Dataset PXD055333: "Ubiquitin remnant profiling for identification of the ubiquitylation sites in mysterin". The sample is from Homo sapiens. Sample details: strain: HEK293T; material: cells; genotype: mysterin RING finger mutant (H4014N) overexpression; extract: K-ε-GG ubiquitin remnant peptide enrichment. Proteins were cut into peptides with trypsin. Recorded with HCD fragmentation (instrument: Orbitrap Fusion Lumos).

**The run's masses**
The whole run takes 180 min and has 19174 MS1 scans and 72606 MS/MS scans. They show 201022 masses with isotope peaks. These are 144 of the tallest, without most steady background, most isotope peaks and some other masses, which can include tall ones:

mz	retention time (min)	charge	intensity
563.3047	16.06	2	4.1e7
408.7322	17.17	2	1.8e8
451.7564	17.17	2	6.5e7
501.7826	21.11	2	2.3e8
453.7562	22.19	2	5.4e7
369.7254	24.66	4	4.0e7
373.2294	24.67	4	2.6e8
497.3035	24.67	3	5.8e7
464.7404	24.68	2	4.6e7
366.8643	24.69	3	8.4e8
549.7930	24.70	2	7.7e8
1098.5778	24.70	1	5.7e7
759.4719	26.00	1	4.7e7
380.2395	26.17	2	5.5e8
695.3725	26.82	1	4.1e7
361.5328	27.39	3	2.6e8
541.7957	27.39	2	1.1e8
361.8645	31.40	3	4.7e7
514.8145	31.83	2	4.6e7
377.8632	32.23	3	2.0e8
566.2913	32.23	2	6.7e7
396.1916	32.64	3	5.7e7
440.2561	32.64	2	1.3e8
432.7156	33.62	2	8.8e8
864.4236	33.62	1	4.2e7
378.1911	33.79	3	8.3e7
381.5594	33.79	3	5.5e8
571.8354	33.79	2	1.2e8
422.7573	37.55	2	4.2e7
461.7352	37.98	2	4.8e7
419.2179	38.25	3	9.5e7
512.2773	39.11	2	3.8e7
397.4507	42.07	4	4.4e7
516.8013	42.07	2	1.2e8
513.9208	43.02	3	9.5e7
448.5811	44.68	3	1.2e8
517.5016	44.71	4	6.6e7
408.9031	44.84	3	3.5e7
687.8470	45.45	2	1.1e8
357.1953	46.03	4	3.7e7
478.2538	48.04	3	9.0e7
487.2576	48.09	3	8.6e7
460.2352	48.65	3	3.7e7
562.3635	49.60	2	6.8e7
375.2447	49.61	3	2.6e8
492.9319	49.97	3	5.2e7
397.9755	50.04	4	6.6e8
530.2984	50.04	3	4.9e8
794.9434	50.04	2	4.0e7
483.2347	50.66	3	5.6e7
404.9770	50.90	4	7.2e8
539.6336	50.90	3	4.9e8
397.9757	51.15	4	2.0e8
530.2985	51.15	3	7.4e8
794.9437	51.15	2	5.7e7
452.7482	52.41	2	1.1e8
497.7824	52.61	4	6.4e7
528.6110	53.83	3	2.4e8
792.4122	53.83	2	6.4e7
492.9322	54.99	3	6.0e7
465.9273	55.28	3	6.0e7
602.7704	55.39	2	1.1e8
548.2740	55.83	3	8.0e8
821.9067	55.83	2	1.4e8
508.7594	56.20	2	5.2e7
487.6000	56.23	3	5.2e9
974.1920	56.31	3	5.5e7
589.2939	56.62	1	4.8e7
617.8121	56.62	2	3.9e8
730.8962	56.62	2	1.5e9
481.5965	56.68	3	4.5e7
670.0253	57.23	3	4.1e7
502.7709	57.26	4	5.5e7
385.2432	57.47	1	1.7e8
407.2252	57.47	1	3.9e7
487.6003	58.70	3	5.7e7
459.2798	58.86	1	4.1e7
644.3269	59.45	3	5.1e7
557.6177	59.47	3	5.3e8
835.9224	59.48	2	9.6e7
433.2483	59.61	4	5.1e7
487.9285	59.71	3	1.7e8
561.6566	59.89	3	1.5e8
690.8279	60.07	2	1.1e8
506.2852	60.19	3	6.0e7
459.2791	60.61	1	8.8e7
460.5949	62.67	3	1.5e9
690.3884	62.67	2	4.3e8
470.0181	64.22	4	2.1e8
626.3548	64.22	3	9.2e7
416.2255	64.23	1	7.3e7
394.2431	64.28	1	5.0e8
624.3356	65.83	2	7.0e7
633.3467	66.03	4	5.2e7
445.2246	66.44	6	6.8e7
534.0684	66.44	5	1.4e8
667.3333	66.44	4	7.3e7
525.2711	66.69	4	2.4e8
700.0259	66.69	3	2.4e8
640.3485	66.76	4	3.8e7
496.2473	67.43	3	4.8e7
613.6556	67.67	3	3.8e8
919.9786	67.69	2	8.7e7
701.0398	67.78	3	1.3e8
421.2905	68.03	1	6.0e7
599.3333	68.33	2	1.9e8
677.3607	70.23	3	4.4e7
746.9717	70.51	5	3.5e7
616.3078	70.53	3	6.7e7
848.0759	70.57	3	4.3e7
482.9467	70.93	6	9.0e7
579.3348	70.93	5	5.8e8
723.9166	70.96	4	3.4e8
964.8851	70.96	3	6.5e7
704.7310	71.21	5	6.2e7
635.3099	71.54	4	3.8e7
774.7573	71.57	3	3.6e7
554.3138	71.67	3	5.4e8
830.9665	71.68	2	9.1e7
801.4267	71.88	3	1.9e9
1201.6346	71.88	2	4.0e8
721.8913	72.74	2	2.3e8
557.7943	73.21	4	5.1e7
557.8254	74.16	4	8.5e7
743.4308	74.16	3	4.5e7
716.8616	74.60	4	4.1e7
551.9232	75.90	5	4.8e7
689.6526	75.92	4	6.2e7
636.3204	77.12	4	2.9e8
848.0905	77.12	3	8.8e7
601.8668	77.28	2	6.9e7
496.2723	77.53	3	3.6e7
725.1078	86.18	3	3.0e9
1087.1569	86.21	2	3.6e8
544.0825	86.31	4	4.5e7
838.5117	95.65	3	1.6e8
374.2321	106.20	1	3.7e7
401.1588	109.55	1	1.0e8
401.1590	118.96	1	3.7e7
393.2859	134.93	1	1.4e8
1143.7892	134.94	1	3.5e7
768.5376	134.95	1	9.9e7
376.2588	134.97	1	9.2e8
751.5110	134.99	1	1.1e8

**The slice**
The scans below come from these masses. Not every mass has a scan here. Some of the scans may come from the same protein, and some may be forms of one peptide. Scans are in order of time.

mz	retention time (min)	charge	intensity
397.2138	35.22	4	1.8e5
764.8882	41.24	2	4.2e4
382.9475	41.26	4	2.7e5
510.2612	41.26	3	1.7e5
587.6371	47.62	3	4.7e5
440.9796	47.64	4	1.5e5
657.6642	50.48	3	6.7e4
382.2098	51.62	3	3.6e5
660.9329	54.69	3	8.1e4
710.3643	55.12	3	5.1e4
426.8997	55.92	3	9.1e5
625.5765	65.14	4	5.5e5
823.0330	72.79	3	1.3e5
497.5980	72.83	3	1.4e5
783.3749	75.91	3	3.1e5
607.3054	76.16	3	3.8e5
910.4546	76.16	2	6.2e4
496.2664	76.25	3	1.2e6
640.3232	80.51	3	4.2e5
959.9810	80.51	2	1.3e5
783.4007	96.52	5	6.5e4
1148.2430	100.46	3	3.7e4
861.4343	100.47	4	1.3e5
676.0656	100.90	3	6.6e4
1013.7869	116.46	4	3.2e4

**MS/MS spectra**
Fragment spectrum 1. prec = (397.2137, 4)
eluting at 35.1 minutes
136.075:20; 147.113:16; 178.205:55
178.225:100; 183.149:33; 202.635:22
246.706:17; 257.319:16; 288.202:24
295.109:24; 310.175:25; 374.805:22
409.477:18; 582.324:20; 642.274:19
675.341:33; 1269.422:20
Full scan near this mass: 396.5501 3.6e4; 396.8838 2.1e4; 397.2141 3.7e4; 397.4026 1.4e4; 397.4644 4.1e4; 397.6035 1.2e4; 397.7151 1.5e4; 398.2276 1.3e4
Proposed sequence: KPIGADSK(+114.04)EVHYK [moderate, 75%]; alternatively K(+114.04)PIGADSKEVHYK [very weak, 15%]
Fragment ions, taking the likeliest candidate:
136.075:20 Imm-Y; 147.113:16 y1; 178.205:55 unassigned
178.225:100 unassigned; 183.149:33 unassigned; 202.635:22 unassigned
246.706:17 unassigned; 257.319:16 unassigned; 288.202:24 unassigned
295.109:24 unassigned; 310.175:25 y2; 374.805:22 unassigned
409.477:18 unassigned; 582.324:20 b6; 642.274:19 unassigned
675.341:33 y5; 1269.422:20 unassigned

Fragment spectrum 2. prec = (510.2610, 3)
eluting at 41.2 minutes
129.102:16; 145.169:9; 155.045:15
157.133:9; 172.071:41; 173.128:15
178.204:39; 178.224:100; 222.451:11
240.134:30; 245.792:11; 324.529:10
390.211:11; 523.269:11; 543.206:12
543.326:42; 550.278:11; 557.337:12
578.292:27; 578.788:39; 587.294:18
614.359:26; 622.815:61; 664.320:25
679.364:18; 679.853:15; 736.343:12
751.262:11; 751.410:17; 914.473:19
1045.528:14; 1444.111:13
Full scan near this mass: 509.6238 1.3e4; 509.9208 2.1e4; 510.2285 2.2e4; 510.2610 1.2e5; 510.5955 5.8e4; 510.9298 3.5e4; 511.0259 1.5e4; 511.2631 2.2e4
Proposed sequence: GNIAQMYHAPGK(+114.04)K [very strong, 98%]
Fragment ions:
129.102:16 y1-H2O; 145.169:9 unassigned; 155.045:15 b2-NH3
157.133:9 unassigned; 172.071:41 b2; 173.128:15 unassigned
178.204:39 unassigned; 178.224:100 unassigned; 222.451:11 unassigned
240.134:30 unassigned; 245.792:11 unassigned; 324.529:10 unassigned
390.211:11 unassigned; 523.269:11 y8++; 543.206:12 unassigned
543.326:42 y4; 550.278:11 unassigned; 557.337:12 unassigned
578.292:27 unassigned; 578.788:39 y9-NH3++; 587.294:18 y9++
614.359:26 y5; 622.815:61 y10++; 664.320:25 unassigned
679.364:18 y11++; 679.853:15 unassigned; 736.343:12 unassigned
751.262:11 unassigned; 751.410:17 y6; 914.473:19 y7
1045.528:14 y8; 1444.111:13 unassigned

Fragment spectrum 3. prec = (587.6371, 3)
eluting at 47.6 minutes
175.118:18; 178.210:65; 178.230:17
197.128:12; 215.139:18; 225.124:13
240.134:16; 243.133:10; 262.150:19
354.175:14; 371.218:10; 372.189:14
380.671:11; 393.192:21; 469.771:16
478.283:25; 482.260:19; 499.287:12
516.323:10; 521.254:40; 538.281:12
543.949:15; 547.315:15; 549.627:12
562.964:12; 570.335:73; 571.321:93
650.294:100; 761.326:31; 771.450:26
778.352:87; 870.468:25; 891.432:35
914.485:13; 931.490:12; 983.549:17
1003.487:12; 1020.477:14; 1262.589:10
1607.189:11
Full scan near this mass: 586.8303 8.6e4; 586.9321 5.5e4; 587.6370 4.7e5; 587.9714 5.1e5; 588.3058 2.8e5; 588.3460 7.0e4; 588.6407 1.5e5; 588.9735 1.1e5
Proposed sequence: KELQK(+114.04)ELQEQMSR [strong, 95%]
Fragment ions:
175.118:18 y1; 178.210:65 unassigned; 178.230:17 unassigned
197.128:12 unassigned; 215.139:18 internal EL-CO; 225.124:13 internal EL-H2O
240.134:16 b2-H2O; 243.133:10 internal EL; 262.150:19 y2
354.175:14 internal K(+114.04)E-H2O; 371.218:10 b5++; 372.189:14 internal K(+114.04)E
380.671:11 y6-H2O++; 393.192:21 y3; 469.771:16 unassigned
478.283:25 unassigned; 482.260:19 b4-NH3; 499.287:12 b4
516.323:10 unassigned; 521.254:40 y4; 538.281:12 unassigned
543.949:15 unassigned; 547.315:15 unassigned; 549.627:12 unassigned
562.964:12 unassigned; 570.335:73 unassigned; 571.321:93 unassigned
650.294:100 y5; 761.326:31 y6-NH3; 771.450:26 unassigned
778.352:87 y6; 870.468:25 b6; 891.432:35 y7
914.485:13 unassigned; 931.490:12 unassigned; 983.549:17 b7
1003.487:12 unassigned; 1020.477:14 y8; 1262.589:10 unassigned
1607.189:11 unassigned

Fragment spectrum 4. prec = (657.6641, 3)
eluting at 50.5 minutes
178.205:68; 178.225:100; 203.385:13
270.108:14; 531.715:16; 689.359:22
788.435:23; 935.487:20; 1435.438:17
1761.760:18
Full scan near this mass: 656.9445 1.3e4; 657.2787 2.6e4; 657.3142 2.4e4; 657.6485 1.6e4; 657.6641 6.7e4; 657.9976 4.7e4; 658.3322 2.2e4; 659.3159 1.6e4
Proposed sequence: C(+57.02)LHPLANETFVAK(+114.04)DNK [weak, 55%]; alternatively C(+57.02)LHPLANETFVAKDNK(+114.04) [very weak, 5%]
Fragment ions, taking the likeliest candidate:
178.205:68 unassigned; 178.225:100 unassigned; 203.385:13 unassigned
270.108:14 unassigned; 531.715:16 unassigned; 689.359:22 y5
788.435:23 y6; 935.487:20 y7; 1435.438:17 unassigned
1761.760:18 unassigned

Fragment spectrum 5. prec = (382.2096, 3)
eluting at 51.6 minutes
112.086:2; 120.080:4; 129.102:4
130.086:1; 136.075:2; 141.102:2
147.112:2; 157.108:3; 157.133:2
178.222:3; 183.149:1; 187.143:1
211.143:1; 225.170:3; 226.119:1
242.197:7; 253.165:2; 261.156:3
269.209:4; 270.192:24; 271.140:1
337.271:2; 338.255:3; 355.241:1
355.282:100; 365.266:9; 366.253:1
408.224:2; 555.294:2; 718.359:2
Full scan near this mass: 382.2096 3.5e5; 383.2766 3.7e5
Proposed sequence: LAK(+114.04)YFFNK [strong, 90%]
Fragment ions:
112.086:2 unassigned; 120.080:4 Imm-F; 129.102:4 y1-H2O
130.086:1 y1-NH3; 136.075:2 Imm-Y; 141.102:2 unassigned
147.112:2 y1; 157.108:3 unassigned; 157.133:2 a2
178.222:3 unassigned; 183.149:1 unassigned; 187.143:1 unassigned
211.143:1 unassigned; 225.170:3 unassigned; 226.119:1 unassigned
242.197:7 unassigned; 253.165:2 unassigned; 261.156:3 y2
269.209:4 unassigned; 270.192:24 unassigned; 271.140:1 unassigned
337.271:2 unassigned; 338.255:3 unassigned; 355.241:1 unassigned
355.282:100 unassigned; 365.266:9 unassigned; 366.253:1 unassigned
408.224:2 y3; 555.294:2 y4; 718.359:2 y5

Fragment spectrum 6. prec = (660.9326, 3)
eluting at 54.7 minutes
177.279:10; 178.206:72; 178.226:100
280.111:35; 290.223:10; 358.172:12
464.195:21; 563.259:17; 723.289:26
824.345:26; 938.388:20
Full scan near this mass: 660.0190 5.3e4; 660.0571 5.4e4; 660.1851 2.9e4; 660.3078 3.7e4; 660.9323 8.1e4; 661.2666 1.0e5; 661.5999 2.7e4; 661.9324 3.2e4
Proposed sequence: C(+57.02)FDK(+114.04)FC(+57.02)ANTC(+57.02)VEC(+57.02)R [strong, 90%]
Fragment ions:
177.279:10 unassigned; 178.206:72 unassigned; 178.226:100 unassigned
280.111:35 a2; 290.223:10 unassigned; 358.172:12 internal DK(+114.04)
464.195:21 y3; 563.259:17 y4; 723.289:26 y5
824.345:26 y6; 938.388:20 y7

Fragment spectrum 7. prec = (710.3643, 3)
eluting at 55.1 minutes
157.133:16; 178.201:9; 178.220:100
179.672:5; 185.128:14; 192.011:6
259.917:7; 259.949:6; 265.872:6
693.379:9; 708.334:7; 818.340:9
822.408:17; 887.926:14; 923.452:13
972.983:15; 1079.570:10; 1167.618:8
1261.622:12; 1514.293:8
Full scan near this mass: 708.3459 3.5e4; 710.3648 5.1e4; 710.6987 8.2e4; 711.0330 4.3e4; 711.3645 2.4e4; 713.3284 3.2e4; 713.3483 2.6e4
Proposed sequence: AIVAGDQNVEYK(+114.04)GTVWHK [weak, 50%]; alternatively AIVAGDQNVEYKGTVWHK(+114.04) [very weak, 10%]
Fragment ions, taking the likeliest candidate:
157.133:16 a2; 178.201:9 unassigned; 178.220:100 unassigned
179.672:5 unassigned; 185.128:14 b2; 192.011:6 unassigned
259.917:7 unassigned; 259.949:6 unassigned; 265.872:6 unassigned
693.379:9 unassigned; 708.334:7 unassigned; 818.340:9 unassigned
822.408:17 unassigned; 887.926:14 y14++; 923.452:13 b16++
972.983:15 y16++; 1079.570:10 unassigned; 1167.618:8 unassigned
1261.622:12 y9; 1514.293:8 unassigned

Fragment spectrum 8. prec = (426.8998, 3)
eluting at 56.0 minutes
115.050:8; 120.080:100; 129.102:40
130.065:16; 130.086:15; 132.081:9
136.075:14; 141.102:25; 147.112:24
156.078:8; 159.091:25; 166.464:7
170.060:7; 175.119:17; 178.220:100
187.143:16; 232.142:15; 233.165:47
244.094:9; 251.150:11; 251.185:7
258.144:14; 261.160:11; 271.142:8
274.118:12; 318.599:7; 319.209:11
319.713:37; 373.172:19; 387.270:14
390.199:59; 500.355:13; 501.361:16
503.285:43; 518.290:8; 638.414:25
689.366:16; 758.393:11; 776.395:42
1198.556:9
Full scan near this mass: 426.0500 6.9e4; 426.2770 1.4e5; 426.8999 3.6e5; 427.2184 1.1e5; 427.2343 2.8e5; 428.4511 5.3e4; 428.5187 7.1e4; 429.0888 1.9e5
Proposed sequence: LFK(+114.04)SWINEK [very strong, 99%]
Fragment ions:
115.050:8 unassigned; 120.080:100 Imm-F; 129.102:40 y1-H2O
130.065:16 unassigned; 130.086:15 y1-NH3; 132.081:9 unassigned
136.075:14 unassigned; 141.102:25 unassigned; 147.112:24 y1
156.078:8 unassigned; 159.091:25 Imm-W; 166.464:7 unassigned
170.060:7 unassigned; 175.119:17 unassigned; 178.220:100 unassigned
187.143:16 unassigned; 232.142:15 unassigned; 233.165:47 a2
244.094:9 internal NE; 251.150:11 unassigned; 251.185:7 unassigned
258.144:14 y2-H2O; 261.160:11 b2; 271.142:8 unassigned
274.118:12 internal SW; 318.599:7 unassigned; 319.209:11 unassigned
319.713:37 unassigned; 373.172:19 y3-NH3; 387.270:14 unassigned
390.199:59 y3; 500.355:13 unassigned; 501.361:16 unassigned
503.285:43 y4; 518.290:8 unassigned; 638.414:25 unassigned
689.366:16 y5; 758.393:11 b5-H2O; 776.395:42 b5
1198.556:9 unassigned

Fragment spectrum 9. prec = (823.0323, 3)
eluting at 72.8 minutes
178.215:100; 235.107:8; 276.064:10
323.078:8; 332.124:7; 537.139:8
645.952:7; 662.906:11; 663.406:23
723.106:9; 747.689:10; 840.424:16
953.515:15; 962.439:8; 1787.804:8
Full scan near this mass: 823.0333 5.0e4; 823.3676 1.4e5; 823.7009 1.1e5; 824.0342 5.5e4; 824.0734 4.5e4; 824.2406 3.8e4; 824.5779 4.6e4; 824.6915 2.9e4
Proposed sequence: DC(+57.02)FTC(+57.02)SNC(+57.02)K(+114.04)QVIGTGSFFPK [weak, 60%]
Fragment ions:
178.215:100 unassigned; 235.107:8 unassigned; 276.064:10 b2
323.078:8 unassigned; 332.124:7 unassigned; 537.139:8 unassigned
645.952:7 unassigned; 662.906:11 unassigned; 663.406:23 unassigned
723.106:9 unassigned; 747.689:10 unassigned; 840.424:16 y8
953.515:15 y9; 962.439:8 unassigned; 1787.804:8 unassigned

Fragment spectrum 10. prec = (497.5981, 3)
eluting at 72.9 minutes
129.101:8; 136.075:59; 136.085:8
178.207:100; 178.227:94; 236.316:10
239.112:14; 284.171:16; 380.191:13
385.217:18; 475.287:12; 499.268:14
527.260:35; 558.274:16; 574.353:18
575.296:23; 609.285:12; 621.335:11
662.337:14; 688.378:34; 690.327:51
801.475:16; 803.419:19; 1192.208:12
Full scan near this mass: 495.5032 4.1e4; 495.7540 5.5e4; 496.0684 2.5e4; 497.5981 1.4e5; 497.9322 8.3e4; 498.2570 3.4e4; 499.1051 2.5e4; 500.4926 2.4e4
Proposed sequence: HLEFYLLW(+3.99)THK [strong, 90%]
Fragment ions:
129.101:8 y1-H2O; 136.075:59 Imm-Y; 136.085:8 unassigned
178.207:100 unassigned; 178.227:94 unassigned; 236.316:10 unassigned
239.112:14 internal TH; 284.171:16 y2; 380.191:13 b3
385.217:18 y3; 475.287:12 unassigned; 499.268:14 a4
527.260:35 b4; 558.274:16 y4-NH3; 574.353:18 unassigned
575.296:23 y4; 609.285:12 unassigned; 621.335:11 unassigned
662.337:14 unassigned; 688.378:34 y5; 690.327:51 b5
801.475:16 y6; 803.419:19 b6; 1192.208:12 unassigned

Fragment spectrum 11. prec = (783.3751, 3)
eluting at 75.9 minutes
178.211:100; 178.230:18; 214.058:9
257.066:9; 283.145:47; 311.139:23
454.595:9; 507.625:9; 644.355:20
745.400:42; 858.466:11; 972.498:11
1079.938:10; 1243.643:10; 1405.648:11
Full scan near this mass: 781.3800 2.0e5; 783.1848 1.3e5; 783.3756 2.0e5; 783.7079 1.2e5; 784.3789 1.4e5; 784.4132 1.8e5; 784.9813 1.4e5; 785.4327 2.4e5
Proposed sequence: YFFNK(+114.04)EGDFNNLTAAAFHK [weak, 60%]
Fragment ions:
178.211:100 unassigned; 178.230:18 unassigned; 214.058:9 unassigned
257.066:9 unassigned; 283.145:47 a2; 311.139:23 b2
454.595:9 unassigned; 507.625:9 unassigned; 644.355:20 y6
745.400:42 y7; 858.466:11 y8; 972.498:11 unassigned
1079.938:10 unassigned; 1243.643:10 unassigned; 1405.648:11 unassigned

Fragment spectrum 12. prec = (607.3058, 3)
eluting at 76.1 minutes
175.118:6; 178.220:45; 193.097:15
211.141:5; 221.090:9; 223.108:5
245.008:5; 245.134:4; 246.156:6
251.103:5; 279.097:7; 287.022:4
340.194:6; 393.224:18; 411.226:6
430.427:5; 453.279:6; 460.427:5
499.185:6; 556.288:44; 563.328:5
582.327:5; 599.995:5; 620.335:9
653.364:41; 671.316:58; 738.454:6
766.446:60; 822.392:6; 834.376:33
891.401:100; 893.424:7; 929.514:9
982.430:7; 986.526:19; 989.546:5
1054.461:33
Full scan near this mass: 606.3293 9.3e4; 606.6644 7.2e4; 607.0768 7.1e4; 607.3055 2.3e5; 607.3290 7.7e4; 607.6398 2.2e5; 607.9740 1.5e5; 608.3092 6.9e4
Proposed sequence: K(+114.04)PLEALYGYDYFAR [very strong, 99%]
Fragment ions:
175.118:6 y1; 178.220:45 unassigned; 193.097:15 internal YG-CO
211.141:5 unassigned; 221.090:9 internal YG; 223.108:5 unassigned
245.008:5 unassigned; 245.134:4 unassigned; 246.156:6 y2
251.103:5 internal YD-CO; 279.097:7 internal YD; 287.022:4 unassigned
340.194:6 b2; 393.224:18 y3; 411.226:6 internal PLEA
430.427:5 unassigned; 453.279:6 b3; 460.427:5 unassigned
499.185:6 internal YGYD; 556.288:44 y4; 563.328:5 unassigned
582.327:5 b4; 599.995:5 unassigned; 620.335:9 unassigned
653.364:41 b5; 671.316:58 y5; 738.454:6 a6
766.446:60 b6; 822.392:6 unassigned; 834.376:33 y6
891.401:100 y7; 893.424:7 unassigned; 929.514:9 b7
982.430:7 unassigned; 986.526:19 b8; 989.546:5 unassigned
1054.461:33 y8

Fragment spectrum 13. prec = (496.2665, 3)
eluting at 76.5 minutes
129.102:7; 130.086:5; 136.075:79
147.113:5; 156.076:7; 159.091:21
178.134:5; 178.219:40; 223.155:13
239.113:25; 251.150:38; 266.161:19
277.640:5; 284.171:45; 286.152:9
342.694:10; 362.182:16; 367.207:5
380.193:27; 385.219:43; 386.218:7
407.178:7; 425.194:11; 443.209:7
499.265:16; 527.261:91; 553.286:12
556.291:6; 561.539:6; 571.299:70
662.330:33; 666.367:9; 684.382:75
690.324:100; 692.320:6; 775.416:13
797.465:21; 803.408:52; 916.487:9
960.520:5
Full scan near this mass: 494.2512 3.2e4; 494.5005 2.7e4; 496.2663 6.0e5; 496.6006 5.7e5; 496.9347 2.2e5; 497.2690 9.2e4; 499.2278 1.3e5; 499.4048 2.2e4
Against scan 10, the neutral mass is about 3.99 Da lighter. The peaks in common include scan 10's b3, b4, b5, b6, y2 and y3. Moved by the same mass: scan 10's y4 to 571.299, y5 to 684.382, y6 to 797.465.
Proposed sequence: HLEFYLLWTHK [very strong, 99%]
Fragment ions:
129.102:7 y1-H2O; 130.086:5 y1-NH3; 136.075:79 Imm-Y
147.113:5 y1; 156.076:7 unassigned; 159.091:21 Imm-W
178.134:5 unassigned; 178.219:40 unassigned; 223.155:13 a2
239.113:25 internal TH; 251.150:38 b2; 266.161:19 y2-H2O
277.640:5 y4-NH3++; 284.171:45 y2; 286.152:9 y4++
342.694:10 y5++; 362.182:16 b3-H2O; 367.207:5 y3-H2O
380.193:27 b3; 385.219:43 y3; 386.218:7 unassigned
407.178:7 unassigned; 425.194:11 internal WTH; 443.209:7 unassigned
499.265:16 a4; 527.261:91 b4; 553.286:12 y4-H2O
556.291:6 unassigned; 561.539:6 unassigned; 571.299:70 y4
662.330:33 a5; 666.367:9 y5-H2O; 684.382:75 y5
690.324:100 b5; 692.320:6 unassigned; 775.416:13 a6
797.465:21 y6; 803.408:52 b6; 916.487:9 b7
960.520:5 unassigned

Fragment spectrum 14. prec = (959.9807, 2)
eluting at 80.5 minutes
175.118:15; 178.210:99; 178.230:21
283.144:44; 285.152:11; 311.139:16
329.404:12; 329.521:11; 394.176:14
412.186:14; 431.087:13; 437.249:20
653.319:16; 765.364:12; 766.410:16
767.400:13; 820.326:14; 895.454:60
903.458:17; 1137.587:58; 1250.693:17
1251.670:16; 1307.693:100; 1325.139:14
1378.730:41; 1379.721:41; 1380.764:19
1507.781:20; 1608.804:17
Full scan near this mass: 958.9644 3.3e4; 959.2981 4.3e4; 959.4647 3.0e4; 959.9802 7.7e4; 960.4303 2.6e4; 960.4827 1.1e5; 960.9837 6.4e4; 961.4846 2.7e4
Proposed sequence: YFTEAGLK(+114.04)ELSEYVR [very strong, 99%]
Fragment ions:
175.118:15 y1; 178.210:99 unassigned; 178.230:21 unassigned
283.144:44 a2; 285.152:11 unassigned; 311.139:16 b2
329.404:12 unassigned; 329.521:11 unassigned; 394.176:14 b3-H2O
412.186:14 b3; 431.087:13 unassigned; 437.249:20 y3
653.319:16 y5; 765.364:12 unassigned; 766.410:16 y6
767.400:13 unassigned; 820.326:14 unassigned; 895.454:60 y7
903.458:17 unassigned; 1137.587:58 y8; 1250.693:17 unassigned
1251.670:16 unassigned; 1307.693:100 y10; 1325.139:14 unassigned
1378.730:41 y11; 1379.721:41 unassigned; 1380.764:19 unassigned
1507.781:20 y12; 1608.804:17 unassigned

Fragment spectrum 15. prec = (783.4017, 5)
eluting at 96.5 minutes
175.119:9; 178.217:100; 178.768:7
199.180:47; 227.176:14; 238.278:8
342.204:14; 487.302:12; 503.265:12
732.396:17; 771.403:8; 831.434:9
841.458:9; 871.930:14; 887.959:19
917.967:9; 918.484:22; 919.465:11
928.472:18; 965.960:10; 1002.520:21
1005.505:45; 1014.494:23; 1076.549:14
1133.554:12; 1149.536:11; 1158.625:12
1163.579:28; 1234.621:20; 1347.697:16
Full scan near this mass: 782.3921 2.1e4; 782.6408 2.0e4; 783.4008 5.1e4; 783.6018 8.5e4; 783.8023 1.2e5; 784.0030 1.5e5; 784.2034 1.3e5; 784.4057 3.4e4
Proposed sequence: LLDVLSGHEGPISGLC(+57.02)FNPMK(+114.04)SVLASASWDK(+114.04)TVR [very weak, 35%]
Fragment ions:
175.119:9 y1; 178.217:100 unassigned; 178.768:7 unassigned
199.180:47 a2; 227.176:14 b2; 238.278:8 unassigned
342.204:14 b3; 487.302:12 unassigned; 503.265:12 y7++
732.396:17 y5; 771.403:8 unassigned; 831.434:9 unassigned
841.458:9 unassigned; 871.930:14 unassigned; 887.959:19 unassigned
917.967:9 unassigned; 918.484:22 y6; 919.465:11 unassigned
928.472:18 unassigned; 965.960:10 unassigned; 1002.520:21 y16++
1005.505:45 y7; 1014.494:23 unassigned; 1076.549:14 y8
1133.554:12 unassigned; 1149.536:11 unassigned; 1158.625:12 unassigned
1163.579:28 y9; 1234.621:20 y10; 1347.697:16 y11

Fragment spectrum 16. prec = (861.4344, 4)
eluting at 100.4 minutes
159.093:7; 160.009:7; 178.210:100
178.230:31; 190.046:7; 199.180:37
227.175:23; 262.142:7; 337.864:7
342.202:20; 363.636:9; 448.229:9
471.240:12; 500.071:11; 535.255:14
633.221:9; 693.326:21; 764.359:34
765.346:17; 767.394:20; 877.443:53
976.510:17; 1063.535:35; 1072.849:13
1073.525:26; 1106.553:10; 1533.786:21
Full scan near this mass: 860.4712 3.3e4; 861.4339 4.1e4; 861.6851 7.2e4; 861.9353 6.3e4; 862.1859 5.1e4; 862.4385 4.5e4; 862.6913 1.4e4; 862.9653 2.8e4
Proposed sequence: LLDVLSGHEGPISGLC(+57.02)FNPMK(+114.04)SVLASASWDK [strong, 90%]
Fragment ions:
159.093:7 Imm-W; 160.009:7 unassigned; 178.210:100 unassigned
178.230:31 unassigned; 190.046:7 unassigned; 199.180:37 a2
227.175:23 b2; 262.142:7 y2; 337.864:7 unassigned
342.202:20 b3; 363.636:9 unassigned; 448.229:9 unassigned
471.240:12 internal PMK(+114.04); 500.071:11 unassigned; 535.255:14 y4
633.221:9 unassigned; 693.326:21 y6; 764.359:34 y7
765.346:17 unassigned; 767.394:20 y13++; 877.443:53 y8
976.510:17 y9; 1063.535:35 y10; 1072.849:13 y29+++
1073.525:26 unassigned; 1106.553:10 unassigned; 1533.786:21 y13

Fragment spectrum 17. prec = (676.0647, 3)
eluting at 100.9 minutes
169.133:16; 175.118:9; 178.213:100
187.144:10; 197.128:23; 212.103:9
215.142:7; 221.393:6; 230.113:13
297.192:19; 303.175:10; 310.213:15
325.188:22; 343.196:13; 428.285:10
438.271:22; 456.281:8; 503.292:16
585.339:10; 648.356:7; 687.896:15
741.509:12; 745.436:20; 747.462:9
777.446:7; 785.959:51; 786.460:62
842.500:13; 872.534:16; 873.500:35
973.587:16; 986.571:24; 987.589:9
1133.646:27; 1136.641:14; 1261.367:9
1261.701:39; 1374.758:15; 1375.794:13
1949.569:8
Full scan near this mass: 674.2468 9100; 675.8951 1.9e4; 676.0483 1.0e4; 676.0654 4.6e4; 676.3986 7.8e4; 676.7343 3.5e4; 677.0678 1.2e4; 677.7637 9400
Proposed sequence: AGTLLPVIQFLQK(+114.04)SIQR [very strong, 99%]
Fragment ions:
169.133:16 internal PV-CO; 175.118:9 y1; 178.213:100 unassigned
187.144:10 unassigned; 197.128:23 internal PV; 212.103:9 b3-H2O
215.142:7 unassigned; 221.393:6 unassigned; 230.113:13 b3
297.192:19 unassigned; 303.175:10 y2; 310.213:15 internal LPV
325.188:22 b4-H2O; 343.196:13 b4; 428.285:10 a5
438.271:22 b5-H2O; 456.281:8 b5; 503.292:16 y4
585.339:10 internal PVIQF; 648.356:7 unassigned; 687.896:15 y10++
741.509:12 unassigned; 745.436:20 y5; 747.462:9 b8-H2O
777.446:7 y12-NH3++; 785.959:51 y12++; 786.460:62 y12++ 13C
842.500:13 y13++; 872.534:16 unassigned; 873.500:35 y6
973.587:16 unassigned; 986.571:24 y7; 987.589:9 unassigned
1133.646:27 y8; 1136.641:14 unassigned; 1261.367:9 unassigned
1261.701:39 y9; 1374.758:15 y10; 1375.794:13 unassigned
1949.569:8 unassigned

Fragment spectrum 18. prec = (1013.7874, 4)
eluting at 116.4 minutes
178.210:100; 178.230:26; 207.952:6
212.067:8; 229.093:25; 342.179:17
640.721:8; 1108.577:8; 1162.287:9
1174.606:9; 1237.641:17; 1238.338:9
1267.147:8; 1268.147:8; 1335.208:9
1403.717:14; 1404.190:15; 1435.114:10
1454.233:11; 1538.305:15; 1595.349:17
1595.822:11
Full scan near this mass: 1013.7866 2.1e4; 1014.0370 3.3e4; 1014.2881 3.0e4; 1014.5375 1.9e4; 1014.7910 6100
Proposed sequence: NNIPEPVVIGIVWSSVMSTVEWNKK(+114.04)EELVAEQAIK via the M+1 peak [very weak, 30%]; alternatively NNIPEPVVIGIVWSSVMSTVEWNK(+114.04)KEELVAEQAIK via the M+1 peak [very weak, 30%]
Fragment ions, taking the likeliest candidate:
178.210:100 unassigned; 178.230:26 unassigned; 207.952:6 unassigned
212.067:8 b2-NH3; 229.093:25 b2; 342.179:17 b3
640.721:8 unassigned; 1108.577:8 y18++; 1162.287:9 unassigned
1174.606:9 unassigned; 1237.641:17 unassigned; 1238.338:9 unassigned
1267.147:8 y21++; 1268.147:8 unassigned; 1335.208:9 unassigned
1403.717:14 y23++; 1404.190:15 unassigned; 1435.114:10 unassigned
1454.233:11 unassigned; 1538.305:15 y26++; 1595.349:17 unassigned
1595.822:11 unassigned

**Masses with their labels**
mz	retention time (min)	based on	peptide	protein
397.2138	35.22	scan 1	KPIGADSK(+114.04)EVHYK (site uncertain)	FHL1
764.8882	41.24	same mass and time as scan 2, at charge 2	GNIAQMYHAPGK(+114.04)K	PWP2
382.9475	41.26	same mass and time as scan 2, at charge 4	GNIAQMYHAPGK(+114.04)K	PWP2
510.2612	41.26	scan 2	GNIAQMYHAPGK(+114.04)K	PWP2
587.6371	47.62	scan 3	KELQK(+114.04)ELQEQMSR	BZW1
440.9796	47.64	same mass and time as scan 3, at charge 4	KELQK(+114.04)ELQEQMSR	BZW1
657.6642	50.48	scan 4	C(+57.02)LHPLANETFVAK(+114.04)DNK (uncertain)	FHL1, if the peptide is right
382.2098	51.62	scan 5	LAK(+114.04)YFFNK	PWP2
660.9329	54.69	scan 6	C(+57.02)FDK(+114.04)FC(+57.02)ANTC(+57.02)VEC(+57.02)R	FHL1
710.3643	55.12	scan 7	AIVAGDQNVEYK(+114.04)GTVWHK (only a guess)	FHL1, if the peptide is right
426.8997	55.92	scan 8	LFK(+114.04)SWINEK	BZW1
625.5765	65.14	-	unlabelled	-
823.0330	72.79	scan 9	DC(+57.02)FTC(+57.02)SNC(+57.02)K(+114.04)QVIGTGSFFPK (uncertain)	FHL1, if the peptide is right
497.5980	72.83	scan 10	HLEFYLLW(+3.99)THK	PWP2
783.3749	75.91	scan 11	YFFNK(+114.04)EGDFNNLTAAAFHK (uncertain)	PWP2, if the peptide is right
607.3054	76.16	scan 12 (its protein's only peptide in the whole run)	K(+114.04)PLEALYGYDYFAR	BPHL (rests on one peptide)
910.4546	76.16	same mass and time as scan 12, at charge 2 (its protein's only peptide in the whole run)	K(+114.04)PLEALYGYDYFAR	BPHL (rests on one peptide)
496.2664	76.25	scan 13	HLEFYLLWTHK	PWP2
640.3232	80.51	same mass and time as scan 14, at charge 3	YFTEAGLK(+114.04)ELSEYVR	BZW1
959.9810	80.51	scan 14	YFTEAGLK(+114.04)ELSEYVR	BZW1
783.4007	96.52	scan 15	LLDVLSGHEGPISGLC(+57.02)FNPMK(+114.04)SVLASASWDK(+114.04)TVR (only a guess)	PWP2, if the peptide is right
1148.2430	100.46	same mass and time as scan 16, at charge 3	LLDVLSGHEGPISGLC(+57.02)FNPMK(+114.04)SVLASASWDK	PWP2
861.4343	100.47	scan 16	LLDVLSGHEGPISGLC(+57.02)FNPMK(+114.04)SVLASASWDK	PWP2
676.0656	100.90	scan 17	AGTLLPVIQFLQK(+114.04)SIQR	PWP2
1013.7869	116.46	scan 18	NNIPEPVVIGIVWSSVMSTVEWNKK(+114.04)EELVAEQAIK via the M+1 peak (only a guess)	BZW1, if the peptide is right

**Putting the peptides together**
- Scans 1 and 6: 2 peptides of Four and a half LIM domains protein 1 (FHL1, Q13642). These scans cover residues 31-57 of its 323 residues. Scans 4, 7 and 9 may belong here too.
- Scans 2, 5, 10, 13, 16 and 17: 5 peptides of Periodic tryptophan protein 2 homolog (PWP2, Q15269). These scans cover residues 116-128, 277-284, 493-523, 815-825 and 838-854 of its 919 residues. Scans 11 and 15 may belong here too.
- Scans 3, 8 and 14: 3 peptides of eIF5-mimic protein 2 (BZW1, Q7L1Q6). These scans cover residues 189-197, 232-246 and 255-267 of its 419 residues. Scan 18 may belong here too.